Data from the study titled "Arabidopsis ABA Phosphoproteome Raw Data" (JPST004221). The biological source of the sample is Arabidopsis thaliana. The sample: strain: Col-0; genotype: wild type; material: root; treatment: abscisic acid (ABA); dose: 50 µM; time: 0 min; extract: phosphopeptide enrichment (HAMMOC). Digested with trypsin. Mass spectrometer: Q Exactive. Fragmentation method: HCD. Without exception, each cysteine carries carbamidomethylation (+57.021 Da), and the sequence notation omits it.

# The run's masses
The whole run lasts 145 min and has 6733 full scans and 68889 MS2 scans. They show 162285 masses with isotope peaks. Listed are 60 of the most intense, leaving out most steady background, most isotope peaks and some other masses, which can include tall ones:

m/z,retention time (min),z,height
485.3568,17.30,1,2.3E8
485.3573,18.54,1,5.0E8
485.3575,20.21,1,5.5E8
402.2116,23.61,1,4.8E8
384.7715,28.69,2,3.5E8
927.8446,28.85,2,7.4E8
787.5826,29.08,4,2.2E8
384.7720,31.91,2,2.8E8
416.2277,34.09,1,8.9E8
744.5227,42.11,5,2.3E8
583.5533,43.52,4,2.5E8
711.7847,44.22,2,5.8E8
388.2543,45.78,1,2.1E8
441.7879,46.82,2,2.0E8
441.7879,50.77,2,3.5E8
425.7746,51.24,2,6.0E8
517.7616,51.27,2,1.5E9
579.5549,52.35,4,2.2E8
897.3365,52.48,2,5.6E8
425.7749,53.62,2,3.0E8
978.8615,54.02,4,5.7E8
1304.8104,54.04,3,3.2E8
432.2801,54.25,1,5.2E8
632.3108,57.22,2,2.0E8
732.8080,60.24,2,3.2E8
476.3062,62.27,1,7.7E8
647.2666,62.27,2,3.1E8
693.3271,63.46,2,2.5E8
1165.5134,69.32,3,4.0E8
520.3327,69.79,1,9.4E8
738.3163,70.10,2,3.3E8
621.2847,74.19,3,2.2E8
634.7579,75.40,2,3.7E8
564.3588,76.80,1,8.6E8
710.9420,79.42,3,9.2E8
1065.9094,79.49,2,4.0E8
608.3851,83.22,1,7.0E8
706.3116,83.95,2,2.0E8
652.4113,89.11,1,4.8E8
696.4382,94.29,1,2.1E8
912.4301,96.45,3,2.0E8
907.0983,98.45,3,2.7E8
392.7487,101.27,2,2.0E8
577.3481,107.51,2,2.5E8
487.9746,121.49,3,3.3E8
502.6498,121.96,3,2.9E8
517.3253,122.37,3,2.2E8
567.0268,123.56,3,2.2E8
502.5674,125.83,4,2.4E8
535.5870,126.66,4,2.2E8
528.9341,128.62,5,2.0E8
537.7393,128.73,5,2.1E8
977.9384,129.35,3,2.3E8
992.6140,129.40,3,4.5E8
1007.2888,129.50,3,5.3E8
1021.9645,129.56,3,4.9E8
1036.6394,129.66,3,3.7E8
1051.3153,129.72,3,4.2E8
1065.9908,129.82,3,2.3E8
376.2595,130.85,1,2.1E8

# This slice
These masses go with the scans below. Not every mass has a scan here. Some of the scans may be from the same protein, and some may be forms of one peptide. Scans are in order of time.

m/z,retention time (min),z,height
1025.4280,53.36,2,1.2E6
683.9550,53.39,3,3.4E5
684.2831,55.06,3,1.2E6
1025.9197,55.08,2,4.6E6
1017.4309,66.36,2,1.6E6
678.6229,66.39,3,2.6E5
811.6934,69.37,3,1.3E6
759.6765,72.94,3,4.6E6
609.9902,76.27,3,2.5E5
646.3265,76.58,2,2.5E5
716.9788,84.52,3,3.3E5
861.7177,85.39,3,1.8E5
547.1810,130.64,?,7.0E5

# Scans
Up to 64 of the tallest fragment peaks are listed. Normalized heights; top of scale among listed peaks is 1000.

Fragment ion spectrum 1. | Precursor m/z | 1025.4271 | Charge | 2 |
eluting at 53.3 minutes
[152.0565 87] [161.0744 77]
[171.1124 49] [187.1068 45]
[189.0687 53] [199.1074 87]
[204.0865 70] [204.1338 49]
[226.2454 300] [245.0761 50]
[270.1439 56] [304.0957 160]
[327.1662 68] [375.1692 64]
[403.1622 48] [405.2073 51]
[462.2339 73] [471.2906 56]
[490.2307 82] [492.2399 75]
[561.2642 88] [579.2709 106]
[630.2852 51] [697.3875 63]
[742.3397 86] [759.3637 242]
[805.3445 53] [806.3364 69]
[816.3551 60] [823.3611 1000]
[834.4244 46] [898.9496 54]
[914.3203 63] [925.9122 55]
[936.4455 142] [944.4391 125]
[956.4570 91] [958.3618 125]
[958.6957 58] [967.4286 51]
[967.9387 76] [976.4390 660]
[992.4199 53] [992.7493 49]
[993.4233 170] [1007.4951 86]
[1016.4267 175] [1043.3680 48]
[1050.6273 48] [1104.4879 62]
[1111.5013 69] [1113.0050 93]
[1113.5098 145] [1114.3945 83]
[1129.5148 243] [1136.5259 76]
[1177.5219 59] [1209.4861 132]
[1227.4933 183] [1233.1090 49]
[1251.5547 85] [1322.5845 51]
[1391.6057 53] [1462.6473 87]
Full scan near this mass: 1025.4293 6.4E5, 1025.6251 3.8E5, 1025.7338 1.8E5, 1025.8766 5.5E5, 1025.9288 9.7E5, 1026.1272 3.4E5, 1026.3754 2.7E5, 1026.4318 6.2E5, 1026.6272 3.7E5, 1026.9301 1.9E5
Peptide matches:
- TPAGYAS[Phospho]ADEALPM[Oxidation]SSSNGK (confident, 99%)
Fragment assignments: a2 at 171.1124, y2-NH3 at 187.1068, b2 at 199.1074, y2 at 204.1338, internal-DE at 245.0761, b3 at 270.1439, b4 at 327.1662, y4 at 405.2073, a5 at 462.2339, b5 at 490.2307, y5 at 492.2399, b6 at 561.2642, y6 at 579.2709, b7-H3PO4 at 630.2852, y8-CH4SO at 759.3637, y8-H2O at 805.3445, y8-NH3 at 806.3364, b9-H3PO4 at 816.3551, y8 at 823.3611, b9 at 914.3203, y19-H3PO4(2+) at 925.9122, y9 at 936.4455, prec-H3PO4(2+) at 976.4390, prec-CH4SO(2+) at 993.4233, y10 at 1007.4951, prec-H2O(2+) at 1016.4267, b10 at 1043.3680, b11 at 1114.3945, b12-H3PO4 at 1129.5148, y11 at 1136.5259, b12-H2O at 1209.4861, b12 at 1227.4933, y12 at 1251.5547, y13 at 1322.5845, y14-H3PO4 at 1391.6057, y15-H3PO4 at 1462.6473

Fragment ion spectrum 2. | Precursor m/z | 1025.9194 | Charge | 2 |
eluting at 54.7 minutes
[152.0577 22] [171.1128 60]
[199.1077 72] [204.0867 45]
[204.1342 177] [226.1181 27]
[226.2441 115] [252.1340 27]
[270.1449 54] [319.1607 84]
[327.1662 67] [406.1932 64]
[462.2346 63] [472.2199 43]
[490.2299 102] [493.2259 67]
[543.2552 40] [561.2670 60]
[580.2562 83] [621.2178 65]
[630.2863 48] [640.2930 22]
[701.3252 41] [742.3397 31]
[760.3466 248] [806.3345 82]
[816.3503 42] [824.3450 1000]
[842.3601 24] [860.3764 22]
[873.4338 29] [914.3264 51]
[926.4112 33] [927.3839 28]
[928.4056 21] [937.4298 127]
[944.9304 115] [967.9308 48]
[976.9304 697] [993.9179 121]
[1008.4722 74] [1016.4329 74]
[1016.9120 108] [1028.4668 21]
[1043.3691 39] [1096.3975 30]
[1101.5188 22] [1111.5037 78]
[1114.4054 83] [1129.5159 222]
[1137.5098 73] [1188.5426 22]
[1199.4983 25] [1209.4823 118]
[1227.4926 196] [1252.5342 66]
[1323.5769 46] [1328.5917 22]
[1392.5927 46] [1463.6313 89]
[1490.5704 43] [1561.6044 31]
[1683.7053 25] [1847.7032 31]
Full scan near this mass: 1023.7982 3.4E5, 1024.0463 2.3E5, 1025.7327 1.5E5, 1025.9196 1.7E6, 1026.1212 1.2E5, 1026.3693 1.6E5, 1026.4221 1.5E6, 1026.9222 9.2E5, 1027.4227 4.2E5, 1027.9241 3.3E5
Relative to scan 1, the neutral mass is about 0.98 Da heavier. Shared peaks include that scan's b4, b5, b6, b9, b10, b11, b12 and y2. Moved by the same mass: scan 1's y4 to 406.1932, y5 to 493.2259, y6 to 580.2562, y8 to 824.3450, y9 to 937.4298.
Peptide matches:
- TPAGYAS[Phospho]ADEALPM[Oxidation]SSSN[Deamidated]GK (fairly confident, 90%)
Fragment assignments: a2 at 171.1128, b2 at 199.1077, y2 at 204.1342, internal-PAG at 226.1181, b3-H2O at 252.1340, b3 at 270.1449, y3 at 319.1607, b4 at 327.1662, y4 at 406.1932, a5 at 462.2346, b5-H2O at 472.2199, b5 at 490.2299, y5 at 493.2259, b6-H2O at 543.2552, b6 at 561.2670, y6 at 580.2562, internal-PM[Oxidation]SSSN[Deamidated] at 621.2178, b7-H3PO4 at 630.2863, b8-H3PO4 at 701.3252, y8-CH4SO at 760.3466, y8-H2O at 806.3345, b9-H3PO4 at 816.3503, y8 at 824.3450, y17-H3PO4(2+) at 842.3601, y9-CH4SO at 873.4338, b9 at 914.3264, y19-H3PO4(2+) at 926.4112, y9 at 937.4298, prec-H3PO4(2+) at 976.9304, prec-CH4SO(2+) at 993.9179, y10 at 1008.4722, b11-H3PO4 at 1016.4329, prec-H2O(2+) at 1016.9120, b10 at 1043.3691, b11-H2O at 1096.3975, b11 at 1114.4054, b12-H3PO4 at 1129.5159, y11 at 1137.5098, y12-CH4SO at 1188.5426, a12 at 1199.4983, b12-H2O at 1209.4823, b12 at 1227.4926, y12 at 1252.5342, y13 at 1323.5769, y14-H3PO4 at 1392.5927, y15-H3PO4 at 1463.6313, y14 at 1490.5704, y15 at 1561.6044, y17-H3PO4 at 1683.7053, b18 at 1847.7032

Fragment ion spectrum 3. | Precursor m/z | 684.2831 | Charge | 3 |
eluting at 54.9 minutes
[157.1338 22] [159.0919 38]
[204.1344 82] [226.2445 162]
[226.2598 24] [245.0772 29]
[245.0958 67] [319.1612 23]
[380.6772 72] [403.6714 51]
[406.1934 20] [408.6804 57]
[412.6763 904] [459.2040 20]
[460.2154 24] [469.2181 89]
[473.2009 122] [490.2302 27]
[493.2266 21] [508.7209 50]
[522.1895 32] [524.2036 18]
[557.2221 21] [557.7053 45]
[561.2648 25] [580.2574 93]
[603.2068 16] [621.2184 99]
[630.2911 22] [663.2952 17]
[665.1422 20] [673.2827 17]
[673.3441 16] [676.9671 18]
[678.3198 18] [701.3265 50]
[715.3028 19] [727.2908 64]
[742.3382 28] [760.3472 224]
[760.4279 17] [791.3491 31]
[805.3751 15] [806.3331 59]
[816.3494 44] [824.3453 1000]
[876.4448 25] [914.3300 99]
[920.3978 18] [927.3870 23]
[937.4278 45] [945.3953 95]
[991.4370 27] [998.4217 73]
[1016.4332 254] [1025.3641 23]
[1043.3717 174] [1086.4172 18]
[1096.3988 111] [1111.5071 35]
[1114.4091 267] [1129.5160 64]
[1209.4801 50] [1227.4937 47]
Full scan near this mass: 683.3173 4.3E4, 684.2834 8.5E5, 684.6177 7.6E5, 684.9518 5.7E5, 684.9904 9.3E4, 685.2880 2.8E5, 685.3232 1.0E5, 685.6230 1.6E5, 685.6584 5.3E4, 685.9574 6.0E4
Same neutral mass as scan 2, in a different charge state and at about the same time. Recurring here: scan 2's b12, y2, y3, y4, y5, y6, y8 and y9.
Peptide matches:
- TPAGYAS[Phospho]ADEALPM[Oxidation]SSSN[Deamidated]GK (fairly confident, 90%)
Fragment assignments: y2 at 204.1344, internal-DE at 245.0772, internal-PM[Oxidation] at 245.0958, y3 at 319.1612, y8-CH4SO(2+) at 380.6772, y8-H2O(2+) at 403.6714, y4 at 406.1934, y8(2+) at 412.6763, y9-H2O(2+) at 460.2154, y9(2+) at 469.2181, b5 at 490.2302, y5 at 493.2266, b6 at 561.2648, y6 at 580.2574, internal-PM[Oxidation]SSSN[Deamidated] at 621.2184, b7-H3PO4 at 630.2911, y7-CH4SO at 663.2952, b8-H3PO4 at 701.3265, y7 at 727.2908, y8-CH4SO at 760.3472, y8-H2O at 806.3331, b9-H3PO4 at 816.3494, y8 at 824.3453, b9 at 914.3300, y9-NH3 at 920.3978, y9 at 937.4278, b10-H3PO4 at 945.3953, y10-NH3 at 991.4370, b11-H3PO4 at 1016.4332, b10-H2O at 1025.3641, b10 at 1043.3717, a11 at 1086.4172, b11-H2O at 1096.3988, b11 at 1114.4091, b12-H3PO4 at 1129.5160, b12-H2O at 1209.4801, b12 at 1227.4937

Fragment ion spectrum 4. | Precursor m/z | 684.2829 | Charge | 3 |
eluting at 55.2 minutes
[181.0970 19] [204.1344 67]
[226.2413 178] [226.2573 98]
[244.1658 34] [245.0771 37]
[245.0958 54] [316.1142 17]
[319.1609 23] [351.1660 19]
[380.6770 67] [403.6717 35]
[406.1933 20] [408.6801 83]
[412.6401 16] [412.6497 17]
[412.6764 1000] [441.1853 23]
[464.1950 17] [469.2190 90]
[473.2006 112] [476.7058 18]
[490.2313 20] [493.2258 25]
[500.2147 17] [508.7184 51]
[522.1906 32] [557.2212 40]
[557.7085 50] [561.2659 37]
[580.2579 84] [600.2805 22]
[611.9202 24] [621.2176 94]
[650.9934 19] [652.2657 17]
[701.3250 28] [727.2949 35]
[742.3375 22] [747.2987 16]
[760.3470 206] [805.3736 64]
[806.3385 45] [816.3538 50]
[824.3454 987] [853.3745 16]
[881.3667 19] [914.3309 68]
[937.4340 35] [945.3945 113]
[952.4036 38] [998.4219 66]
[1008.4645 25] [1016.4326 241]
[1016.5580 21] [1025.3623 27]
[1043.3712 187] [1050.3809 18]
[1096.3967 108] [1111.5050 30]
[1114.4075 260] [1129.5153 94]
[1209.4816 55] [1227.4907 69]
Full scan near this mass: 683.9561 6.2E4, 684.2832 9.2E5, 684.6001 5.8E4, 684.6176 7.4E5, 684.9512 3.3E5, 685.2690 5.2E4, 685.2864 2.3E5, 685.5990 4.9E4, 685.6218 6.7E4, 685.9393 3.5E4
Same precursor as scan 3 and at about the same time. Shared peaks include scan 3's y4, y5, y6, y7, y8, y8(2+), y9 and y9(2+).
Peptide matches:
- TPAGYAS[Phospho]ADEALPM[Oxidation]SSSN[Deamidated]GK (fairly confident, 90%)
Fragment assignments: b2-H2O at 181.0970, y2 at 204.1344, internal-DE at 245.0771, internal-PM[Oxidation] at 245.0958, internal-ADE at 316.1142, y3 at 319.1609, y8-CH4SO(2+) at 380.6770, y8-H2O(2+) at 403.6717, y4 at 406.1933, y8(2+) at 412.6764, y9(2+) at 469.2190, b5 at 490.2313, y5 at 493.2258, b6 at 561.2659, y6 at 580.2579, internal-PM[Oxidation]SSSN[Deamidated] at 621.2176, b8-H3PO4 at 701.3250, y7 at 727.2949, y8-CH4SO at 760.3470, y8-H2O at 806.3385, b9-H3PO4 at 816.3538, y8 at 824.3454, b9 at 914.3309, y9 at 937.4340, b10-H3PO4 at 945.3945, y10 at 1008.4645, b11-H3PO4 at 1016.4326, b10-H2O at 1025.3623, b10 at 1043.3712, b11-H2O at 1096.3967, b11 at 1114.4075, b12-H3PO4 at 1129.5153, b12-H2O at 1209.4816, b12 at 1227.4907

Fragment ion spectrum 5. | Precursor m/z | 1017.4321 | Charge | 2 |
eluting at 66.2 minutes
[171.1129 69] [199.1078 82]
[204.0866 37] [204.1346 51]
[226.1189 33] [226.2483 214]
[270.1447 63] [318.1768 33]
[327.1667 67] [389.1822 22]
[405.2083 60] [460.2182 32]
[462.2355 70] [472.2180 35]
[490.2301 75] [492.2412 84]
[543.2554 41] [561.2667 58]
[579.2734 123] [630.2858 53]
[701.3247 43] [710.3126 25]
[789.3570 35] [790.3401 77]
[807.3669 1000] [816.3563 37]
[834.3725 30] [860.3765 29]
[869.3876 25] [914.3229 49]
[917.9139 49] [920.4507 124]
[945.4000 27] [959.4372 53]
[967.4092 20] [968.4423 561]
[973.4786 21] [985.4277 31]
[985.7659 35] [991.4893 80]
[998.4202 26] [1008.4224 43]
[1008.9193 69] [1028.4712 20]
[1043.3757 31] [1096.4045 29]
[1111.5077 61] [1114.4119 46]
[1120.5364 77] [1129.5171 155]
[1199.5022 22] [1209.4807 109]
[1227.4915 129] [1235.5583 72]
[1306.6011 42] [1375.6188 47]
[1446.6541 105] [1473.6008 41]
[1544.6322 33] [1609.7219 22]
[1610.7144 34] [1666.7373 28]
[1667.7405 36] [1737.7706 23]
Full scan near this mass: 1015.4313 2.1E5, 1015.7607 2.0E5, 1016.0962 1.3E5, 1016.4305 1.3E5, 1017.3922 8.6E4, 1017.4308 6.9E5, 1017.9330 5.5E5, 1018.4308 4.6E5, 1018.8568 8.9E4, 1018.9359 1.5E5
Relative to scan 1, this peptide measures about 15.99 Da lighter. Shared peaks include scan 1's b9, b10, b11, b12, y2, y4, y5 and y6. Shifted by that mass: that scan's y8 to 807.3669, y9 to 920.4507, y10 to 991.4893, y11 to 1120.5364, y12 to 1235.5583.
Peptide matches:
- TPAGYAS[Phospho]ADEALPMSSSNGK (confident, 99%)
Fragment assignments: a2 at 171.1129, b2 at 199.1078, y2 at 204.1346, internal-PAG at 226.1189, b3 at 270.1447, y3 at 318.1768, b4 at 327.1667, internal-PAGY at 389.1822, y4 at 405.2083, internal-PAGYA at 460.2182, a5 at 462.2355, b5-H2O at 472.2180, b5 at 490.2301, y5 at 492.2412, b6-H2O at 543.2554, b6 at 561.2667, y6 at 579.2734, b7-H3PO4 at 630.2858, b8-H3PO4 at 701.3247, y7 at 710.3126, y8-H2O at 789.3570, y8-NH3 at 790.3401, y8 at 807.3669, b9-H3PO4 at 816.3563, y18-H3PO4(2+) at 869.3876, b9 at 914.3229, y19-H3PO4(2+) at 917.9139, y9 at 920.4507, b10-H3PO4 at 945.4000, prec-H3PO4(2+) at 968.4423, y10-H2O at 973.4786, y10 at 991.4893, prec-H2O(2+) at 1008.4224, prec-NH3(2+) at 1008.9193, b10 at 1043.3757, b11-H2O at 1096.4045, b11 at 1114.4119, y11 at 1120.5364, b12-H3PO4 at 1129.5171, a12 at 1199.5022, b12-H2O at 1209.4807, b12 at 1227.4915, y12 at 1235.5583, y13 at 1306.6011, y14-H3PO4 at 1375.6188, y15-H3PO4 at 1446.6541, y14 at 1473.6008, y15 at 1544.6322, y16-H3PO4 at 1609.7219, y16-H3PO4 isotope at 1610.7144, y17-H3PO4 at 1666.7373, y17-H3PO4 isotope at 1667.7405, y18-H3PO4 at 1737.7706

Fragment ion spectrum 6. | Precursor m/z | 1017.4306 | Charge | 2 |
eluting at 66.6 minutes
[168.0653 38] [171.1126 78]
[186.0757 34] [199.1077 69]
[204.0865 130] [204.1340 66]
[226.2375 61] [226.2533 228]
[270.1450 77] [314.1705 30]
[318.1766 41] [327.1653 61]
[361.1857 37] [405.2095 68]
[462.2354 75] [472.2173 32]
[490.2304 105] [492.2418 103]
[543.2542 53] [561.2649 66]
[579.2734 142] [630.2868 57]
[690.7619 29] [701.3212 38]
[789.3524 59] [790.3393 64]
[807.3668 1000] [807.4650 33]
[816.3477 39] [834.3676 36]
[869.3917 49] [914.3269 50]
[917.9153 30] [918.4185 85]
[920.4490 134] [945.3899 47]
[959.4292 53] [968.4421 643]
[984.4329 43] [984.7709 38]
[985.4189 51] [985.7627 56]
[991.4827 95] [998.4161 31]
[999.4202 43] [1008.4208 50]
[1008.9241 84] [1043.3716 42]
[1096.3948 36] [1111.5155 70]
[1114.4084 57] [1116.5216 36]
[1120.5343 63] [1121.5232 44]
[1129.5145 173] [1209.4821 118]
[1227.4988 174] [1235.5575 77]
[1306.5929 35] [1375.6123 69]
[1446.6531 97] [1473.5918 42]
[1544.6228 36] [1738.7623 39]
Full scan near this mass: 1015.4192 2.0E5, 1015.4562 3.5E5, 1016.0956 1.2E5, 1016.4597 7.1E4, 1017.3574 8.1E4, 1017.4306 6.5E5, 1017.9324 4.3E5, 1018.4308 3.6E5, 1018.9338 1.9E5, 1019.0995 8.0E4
The same precursor as scan 5 and at about the same time. Shared peaks include scan 5's y8, y9, y10, y11, y12, y13, y14 and y15.
Peptide matches:
- TPAGYAS[Phospho]ADEALPMSSSNGK (confident, 99%)
Fragment assignments: a2 at 171.1126, b2 at 199.1077, y2 at 204.1340, b3 at 270.1450, internal-EAL at 314.1705, y3 at 318.1766, b4 at 327.1653, y4 at 405.2095, a5 at 462.2354, b5-H2O at 472.2173, b5 at 490.2304, y5 at 492.2418, b6-H2O at 543.2542, b6 at 561.2649, y6 at 579.2734, b7-H3PO4 at 630.2868, b8-H3PO4 at 701.3212, y8-H2O at 789.3524, y8-NH3 at 790.3393, y8 at 807.3668, b9-H3PO4 at 816.3477, y18-H3PO4(2+) at 869.3917, b9 at 914.3269, y19-H3PO4(2+) at 917.9153, y9 at 920.4490, b10-H3PO4 at 945.3899, prec-H3PO4(2+) at 968.4421, y10 at 991.4827, prec-H2O(2+) at 1008.4208, prec-NH3(2+) at 1008.9241, b10 at 1043.3716, b11-H2O at 1096.3948, b11 at 1114.4084, y11 at 1120.5343, b12-H3PO4 at 1129.5145, b12-H2O at 1209.4821, b12 at 1227.4988, y12 at 1235.5575, y13 at 1306.5929, y14-H3PO4 at 1375.6123, y15-H3PO4 at 1446.6531, y14 at 1473.5918, y15 at 1544.6228

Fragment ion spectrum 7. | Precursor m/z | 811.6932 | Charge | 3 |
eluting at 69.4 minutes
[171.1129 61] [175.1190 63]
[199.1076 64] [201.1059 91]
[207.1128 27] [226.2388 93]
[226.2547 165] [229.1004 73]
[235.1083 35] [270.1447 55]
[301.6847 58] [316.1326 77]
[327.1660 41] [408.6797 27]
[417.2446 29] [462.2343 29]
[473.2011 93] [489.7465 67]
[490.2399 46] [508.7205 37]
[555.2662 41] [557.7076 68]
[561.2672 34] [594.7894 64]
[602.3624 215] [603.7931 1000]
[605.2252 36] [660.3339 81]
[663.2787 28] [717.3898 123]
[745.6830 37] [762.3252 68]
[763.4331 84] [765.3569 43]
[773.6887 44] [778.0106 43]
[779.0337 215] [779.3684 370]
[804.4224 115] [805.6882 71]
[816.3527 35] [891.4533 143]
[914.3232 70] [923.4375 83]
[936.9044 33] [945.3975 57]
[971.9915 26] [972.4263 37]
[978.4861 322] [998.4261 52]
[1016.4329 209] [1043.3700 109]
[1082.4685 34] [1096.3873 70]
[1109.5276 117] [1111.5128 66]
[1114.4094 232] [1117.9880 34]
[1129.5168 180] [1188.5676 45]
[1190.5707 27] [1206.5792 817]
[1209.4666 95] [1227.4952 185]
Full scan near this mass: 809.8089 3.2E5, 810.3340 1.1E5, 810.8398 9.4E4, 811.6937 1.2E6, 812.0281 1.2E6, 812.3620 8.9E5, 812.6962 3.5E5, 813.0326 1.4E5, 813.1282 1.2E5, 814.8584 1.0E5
Against scan 3, this peptide measures about 382.23 Da heavier. The peaks in common include scan 3's b6, b9, b10, b11 and b12. Shifted by that mass, divided by the ion's charge: scan 3's y7 to 1109.5276 (y10 here), y8 to 1206.5792 (y11 here), y8(2+) to 603.7931 (y11(2+) here), y9(2+) to 660.3339 (y12(2+) here).
Peptide matches:
- TPAGYAS[Phospho]ADEALPMSSSN[Deamidated]GKIER (fairly confident, 90%)
Fragment assignments: a2 at 171.1129, y1 at 175.1190, b2 at 199.1076, internal-PM-CO at 201.1059, internal-YA-CO at 207.1128, internal-PM at 229.1004, internal-YA at 235.1083, b3 at 270.1447, y5(2+) at 301.6847, internal-PMS at 316.1326, b4 at 327.1660, y3 at 417.2446, y9(2+) at 489.7465, y10(2+) at 555.2662, b6 at 561.2672, y11-H2O(2+) at 594.7894, y5 at 602.3624, y11(2+) at 603.7931, internal-PMSSSN[Deamidated] at 605.2252, y12(2+) at 660.3339, y6 at 717.3898, y22(3+) at 778.0106, prec-H3PO4(3+) at 779.0337, prec-H3PO4(3+) isotope at 779.3684, y7 at 804.4224, prec-H2O(3+) at 805.6882, b9-H3PO4 at 816.3527, y8 at 891.4533, b9 at 914.3232, y18-H3PO4(2+) at 923.4375, y17(2+) at 936.9044, b10-H3PO4 at 945.3975, y18(2+) at 972.4263, y9 at 978.4861, b11-H3PO4 at 1016.4329, b10 at 1043.3700, y20(2+) at 1082.4685, y10 at 1109.5276, b11 at 1114.4094, y21(2+) at 1117.9880, b12-H3PO4 at 1129.5168, y11-H2O at 1188.5676, y11 at 1206.5792, b12 at 1227.4952

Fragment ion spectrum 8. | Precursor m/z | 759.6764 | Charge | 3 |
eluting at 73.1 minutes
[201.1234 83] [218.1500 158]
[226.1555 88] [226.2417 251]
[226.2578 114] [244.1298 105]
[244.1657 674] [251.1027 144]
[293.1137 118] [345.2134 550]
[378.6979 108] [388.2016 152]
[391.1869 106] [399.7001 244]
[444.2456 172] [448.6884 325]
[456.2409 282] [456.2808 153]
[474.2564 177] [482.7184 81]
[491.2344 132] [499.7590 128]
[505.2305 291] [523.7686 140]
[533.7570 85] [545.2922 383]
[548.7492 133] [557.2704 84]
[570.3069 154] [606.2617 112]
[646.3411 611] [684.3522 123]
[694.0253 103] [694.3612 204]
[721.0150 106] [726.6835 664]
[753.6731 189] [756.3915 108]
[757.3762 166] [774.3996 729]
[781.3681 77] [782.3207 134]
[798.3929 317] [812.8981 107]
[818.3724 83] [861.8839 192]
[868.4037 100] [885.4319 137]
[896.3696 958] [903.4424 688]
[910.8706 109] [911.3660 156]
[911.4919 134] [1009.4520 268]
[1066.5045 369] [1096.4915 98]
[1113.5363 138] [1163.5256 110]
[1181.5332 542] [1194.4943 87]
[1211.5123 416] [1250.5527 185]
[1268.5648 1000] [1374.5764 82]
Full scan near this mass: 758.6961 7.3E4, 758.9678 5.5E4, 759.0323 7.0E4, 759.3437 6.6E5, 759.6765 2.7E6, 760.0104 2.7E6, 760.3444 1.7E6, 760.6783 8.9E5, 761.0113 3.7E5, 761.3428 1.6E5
Peptide matches:
- KCVS[Phospho]LNNLSDYEQTAETPK (confident, 99%)
Fragment assignments: internal-LS at 201.1234, y2-H2O at 226.1555, y2 at 244.1657, internal-YE at 293.1137, y3 at 345.2134, y7-H2O(2+) at 378.6979, b3 at 388.2016, b7-H3PO4(2+) at 399.7001, b7(2+) at 448.6884, y4-H2O at 456.2409, y4 at 474.2564, b9-H3PO4(2+) at 499.7590, b8(2+) at 505.2305, y9(2+) at 533.7570, y5 at 545.2922, b9(2+) at 548.7492, b10-H3PO4(2+) at 557.2704, b5-H3PO4 at 570.3069, b10(2+) at 606.2617, y6 at 646.3411, b6-H3PO4 at 684.3522, prec-H2O(3+) at 753.6731, y7-H2O at 756.3915, y7-NH3 at 757.3762, y7 at 774.3996, b6 at 782.3207, b7-H3PO4 at 798.3929, y8-H2O at 885.4319, b7 at 896.3696, y8 at 903.4424, b8 at 1009.4520, y9 at 1066.5045, b9 at 1096.4915, b10-H3PO4 at 1113.5363, y10-H2O at 1163.5256, y10 at 1181.5332, b10-NH3 at 1194.4943, b10 at 1211.5123, y11-H2O at 1250.5527, y11 at 1268.5648, b11 at 1374.5764

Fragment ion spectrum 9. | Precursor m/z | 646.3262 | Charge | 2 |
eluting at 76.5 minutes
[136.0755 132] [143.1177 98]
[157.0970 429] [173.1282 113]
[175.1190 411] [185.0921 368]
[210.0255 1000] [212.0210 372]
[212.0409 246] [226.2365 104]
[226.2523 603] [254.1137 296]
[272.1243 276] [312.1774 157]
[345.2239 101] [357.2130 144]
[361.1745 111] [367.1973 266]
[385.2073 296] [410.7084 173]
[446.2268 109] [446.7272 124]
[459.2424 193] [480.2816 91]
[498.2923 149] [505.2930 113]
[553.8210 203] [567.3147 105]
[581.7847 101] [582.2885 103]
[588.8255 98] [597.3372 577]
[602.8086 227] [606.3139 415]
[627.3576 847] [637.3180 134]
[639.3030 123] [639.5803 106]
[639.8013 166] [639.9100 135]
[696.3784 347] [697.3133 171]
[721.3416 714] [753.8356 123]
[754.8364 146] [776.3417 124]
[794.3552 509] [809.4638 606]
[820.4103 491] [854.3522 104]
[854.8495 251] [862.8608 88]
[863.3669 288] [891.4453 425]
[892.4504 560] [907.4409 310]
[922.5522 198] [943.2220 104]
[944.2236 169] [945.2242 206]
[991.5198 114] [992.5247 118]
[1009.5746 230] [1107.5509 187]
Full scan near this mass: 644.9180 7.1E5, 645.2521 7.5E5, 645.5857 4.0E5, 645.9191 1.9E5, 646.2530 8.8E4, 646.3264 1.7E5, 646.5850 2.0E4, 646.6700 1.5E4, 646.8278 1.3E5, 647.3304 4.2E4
Peptide matches:
- SPSLLS[Phospho]PANGIR (confident, 99%)
Fragment assignments: a2 at 157.0970, y1 at 175.1190, b2 at 185.0921, b3-H2O at 254.1137, b3 at 272.1243, y3 at 345.2239, a4 at 357.2130, b4-H2O at 367.1973, b4 at 385.2073, b5-H2O at 480.2816, b5 at 498.2923, y10-H3PO4(2+) at 505.2930, y11-H3PO4(2+) at 553.8210, b6-H3PO4 at 567.3147, prec-H3PO4(2+) at 597.3372, y11(2+) at 602.8086, y6 at 627.3576, prec-H2O(2+) at 637.3180, y7-H3PO4 at 696.3784, y7-H2O at 776.3417, y7 at 794.3552, y8-H3PO4 at 809.4638, y8 at 907.4409, y9-H3PO4 at 922.5522, y10-H3PO4 at 1009.5746, y10 at 1107.5509

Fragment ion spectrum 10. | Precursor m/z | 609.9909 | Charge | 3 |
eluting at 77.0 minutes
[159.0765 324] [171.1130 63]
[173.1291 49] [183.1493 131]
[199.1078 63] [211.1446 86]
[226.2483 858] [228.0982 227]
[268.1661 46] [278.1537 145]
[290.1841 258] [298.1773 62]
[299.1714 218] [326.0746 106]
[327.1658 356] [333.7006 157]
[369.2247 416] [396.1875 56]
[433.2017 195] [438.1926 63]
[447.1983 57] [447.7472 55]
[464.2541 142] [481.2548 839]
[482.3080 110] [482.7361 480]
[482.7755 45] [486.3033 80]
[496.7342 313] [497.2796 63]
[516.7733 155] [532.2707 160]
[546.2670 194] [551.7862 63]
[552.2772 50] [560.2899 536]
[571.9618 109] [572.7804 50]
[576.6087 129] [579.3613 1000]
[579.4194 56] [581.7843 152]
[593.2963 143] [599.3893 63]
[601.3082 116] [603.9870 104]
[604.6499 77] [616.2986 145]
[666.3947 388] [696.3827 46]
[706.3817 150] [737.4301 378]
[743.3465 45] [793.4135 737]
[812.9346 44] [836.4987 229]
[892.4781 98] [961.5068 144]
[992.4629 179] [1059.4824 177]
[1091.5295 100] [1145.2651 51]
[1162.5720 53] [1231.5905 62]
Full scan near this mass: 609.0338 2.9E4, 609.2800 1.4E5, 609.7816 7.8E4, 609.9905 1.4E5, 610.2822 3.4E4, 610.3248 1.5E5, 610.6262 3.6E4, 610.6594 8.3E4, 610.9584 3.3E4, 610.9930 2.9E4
Peptide matches:
- TPVPHS[Phospho]PPVVASPIPPR (confident, 98%)
Fragment assignments: a2 at 171.1130, b2 at 199.1078, y5(2+) at 290.1841, b3 at 298.1773, y6(2+) at 333.7006, y3 at 369.2247, b8-H2O(2+) at 438.1926, b8(2+) at 447.1983, b9-H3PO4(2+) at 447.7472, y4 at 482.3080, b9(2+) at 496.7342, b10-H3PO4(2+) at 497.2796, b10(2+) at 546.2670, b11-H2O(2+) at 572.7804, y5 at 579.3613, b11(2+) at 581.7843, b6-H3PO4 at 601.3082, prec-H2O(3+) at 603.9870, b12-H2O(2+) at 616.2986, y6 at 666.3947, y7 at 737.4301, y8 at 836.4987, b9 at 992.4629, b10 at 1091.5295, b11 at 1162.5720, b12-H2O at 1231.5905

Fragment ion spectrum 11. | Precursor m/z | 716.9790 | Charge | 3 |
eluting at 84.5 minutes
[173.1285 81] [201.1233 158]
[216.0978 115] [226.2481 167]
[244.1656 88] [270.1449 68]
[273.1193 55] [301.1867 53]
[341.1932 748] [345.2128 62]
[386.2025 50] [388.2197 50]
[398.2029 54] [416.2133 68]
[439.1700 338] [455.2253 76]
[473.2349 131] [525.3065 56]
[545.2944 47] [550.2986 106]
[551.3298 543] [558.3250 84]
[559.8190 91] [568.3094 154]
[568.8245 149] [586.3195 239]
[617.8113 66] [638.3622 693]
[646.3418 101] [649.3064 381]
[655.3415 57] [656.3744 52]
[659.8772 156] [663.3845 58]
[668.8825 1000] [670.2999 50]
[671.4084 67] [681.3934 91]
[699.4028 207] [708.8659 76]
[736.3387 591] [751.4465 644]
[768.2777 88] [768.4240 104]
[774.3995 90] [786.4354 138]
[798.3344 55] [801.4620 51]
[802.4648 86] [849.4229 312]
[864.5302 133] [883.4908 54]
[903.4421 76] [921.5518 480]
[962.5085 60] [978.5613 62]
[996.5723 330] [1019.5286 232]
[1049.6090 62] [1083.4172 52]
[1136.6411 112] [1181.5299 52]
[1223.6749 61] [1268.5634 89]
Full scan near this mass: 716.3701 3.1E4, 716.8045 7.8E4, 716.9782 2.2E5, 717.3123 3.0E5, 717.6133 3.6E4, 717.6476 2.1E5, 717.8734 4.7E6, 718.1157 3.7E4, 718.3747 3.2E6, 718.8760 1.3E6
Against scan 8, this peptide measures about 128.09 Da lighter. Shared peaks include that scan's y2, y3, y5, y6, y7, y8, y10 and y11. Moved by the same mass: that scan's b7 to 768.2777 (b6 here), b10 to 1083.4172 (b9 here).
Peptide matches:
- CVS[Phospho]LNNLSDYEQTAETPK (fairly confident, 90%)
Fragment assignments: y2 at 244.1656, y3 at 345.2128, y5 at 545.2944, y6 at 646.3418, b6-H3PO4 at 670.2999, b6 at 768.2777, y7 at 774.3995, y8 at 903.4421, b9 at 1083.4172, y10 at 1181.5299, y11 at 1268.5634

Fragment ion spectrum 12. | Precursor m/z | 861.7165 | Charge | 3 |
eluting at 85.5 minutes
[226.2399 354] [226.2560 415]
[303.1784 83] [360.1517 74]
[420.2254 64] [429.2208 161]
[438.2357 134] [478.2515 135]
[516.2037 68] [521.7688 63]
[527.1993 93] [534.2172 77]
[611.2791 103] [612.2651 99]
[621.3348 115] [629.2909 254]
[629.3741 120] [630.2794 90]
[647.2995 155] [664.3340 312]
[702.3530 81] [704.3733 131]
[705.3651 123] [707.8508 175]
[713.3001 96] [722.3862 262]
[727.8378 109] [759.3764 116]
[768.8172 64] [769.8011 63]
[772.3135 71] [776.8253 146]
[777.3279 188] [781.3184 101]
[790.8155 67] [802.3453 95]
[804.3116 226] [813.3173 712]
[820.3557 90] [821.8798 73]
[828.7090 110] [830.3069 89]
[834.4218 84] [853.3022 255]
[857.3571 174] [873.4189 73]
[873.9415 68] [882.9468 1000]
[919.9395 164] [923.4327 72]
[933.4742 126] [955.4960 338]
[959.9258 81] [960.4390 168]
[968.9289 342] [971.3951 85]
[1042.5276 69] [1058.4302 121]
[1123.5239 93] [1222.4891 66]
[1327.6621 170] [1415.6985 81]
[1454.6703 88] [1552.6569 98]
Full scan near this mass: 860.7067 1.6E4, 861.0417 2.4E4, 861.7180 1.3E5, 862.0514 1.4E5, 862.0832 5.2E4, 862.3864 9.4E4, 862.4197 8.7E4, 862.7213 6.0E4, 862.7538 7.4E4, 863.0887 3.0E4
Peptide matches:
- SSANSSLPVSTPSFYSNGSSVGS[Phospho]QR (confident, 99%)
Fragment assignments: y2 at 303.1784, b4 at 360.1517, y4-H3PO4 at 429.2208, b6-H2O at 516.2037, y4 at 527.1993, b6 at 534.2172, b7-H2O at 629.2909, b7-NH3 at 630.2794, b7 at 647.2995, y7-H3PO4 at 702.3530, y6 at 713.3001, y14-H3PO4(2+) at 727.8378, y8-H3PO4 at 759.3764, y14(2+) at 776.8253, y14(2+) isotope at 777.3279, y16-H3PO4(2+) at 821.8798, y8 at 857.3571, y9-H3PO4 at 873.4189, y18-H3PO4(2+) at 919.9395, y18-H2O(2+) at 959.9258, y18(2+) at 968.9289, y9 at 971.3951, y10 at 1058.4302, y11-H3PO4 at 1123.5239, y14-H3PO4 at 1454.6703, y14 at 1552.6569

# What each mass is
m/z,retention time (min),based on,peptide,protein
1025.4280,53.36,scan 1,TPAGYAS[Phospho]ADEALPM[Oxidation]SSSNGK,hypothetical protein (A0A7G2E617)
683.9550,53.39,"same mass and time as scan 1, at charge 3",TPAGYAS[Phospho]ADEALPM[Oxidation]SSSNGK,hypothetical protein (A0A7G2E617)
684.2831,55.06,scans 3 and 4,TPAGYAS[Phospho]ADEALPM[Oxidation]SSSN[Deamidated]GK,hypothetical protein (A0A7G2E617)
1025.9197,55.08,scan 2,TPAGYAS[Phospho]ADEALPM[Oxidation]SSSN[Deamidated]GK,hypothetical protein (A0A7G2E617)
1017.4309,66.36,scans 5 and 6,TPAGYAS[Phospho]ADEALPMSSSNGK,hypothetical protein (A0A7G2E617)
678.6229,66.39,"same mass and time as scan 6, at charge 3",TPAGYAS[Phospho]ADEALPMSSSNGK,hypothetical protein (A0A7G2E617)
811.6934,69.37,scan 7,TPAGYAS[Phospho]ADEALPMSSSN[Deamidated]GKIER,hypothetical protein (A0A7G2E617)
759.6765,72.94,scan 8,KCVS[Phospho]LNNLSDYEQTAETPK,hypothetical protein (A0A7G2E617)
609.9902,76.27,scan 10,TPVPHS[Phospho]PPVVASPIPPR,SEC23A
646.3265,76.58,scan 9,SPSLLS[Phospho]PANGIR,SEC23A
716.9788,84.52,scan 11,CVS[Phospho]LNNLSDYEQTAETPK,hypothetical protein (A0A7G2E617)
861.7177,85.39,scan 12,SSANSSLPVSTPSFYSNGSSVGS[Phospho]QR,SEC23A
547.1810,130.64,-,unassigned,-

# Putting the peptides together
- Scans 1, 2, 3, 4, 5, 6, 7, 8 and 11: 4 peptides of hypothetical protein (At1g74840, A0A7G2E617). These scans cover residues 38-56 and 70-92 of its 265 residues.
- Scans 9, 10 and 12: 3 peptides of Protein transport protein SEC23 A (SEC23A, Q84WV4). These scans cover residues 30-46, 64-75 and 116-140 of its 880 residues.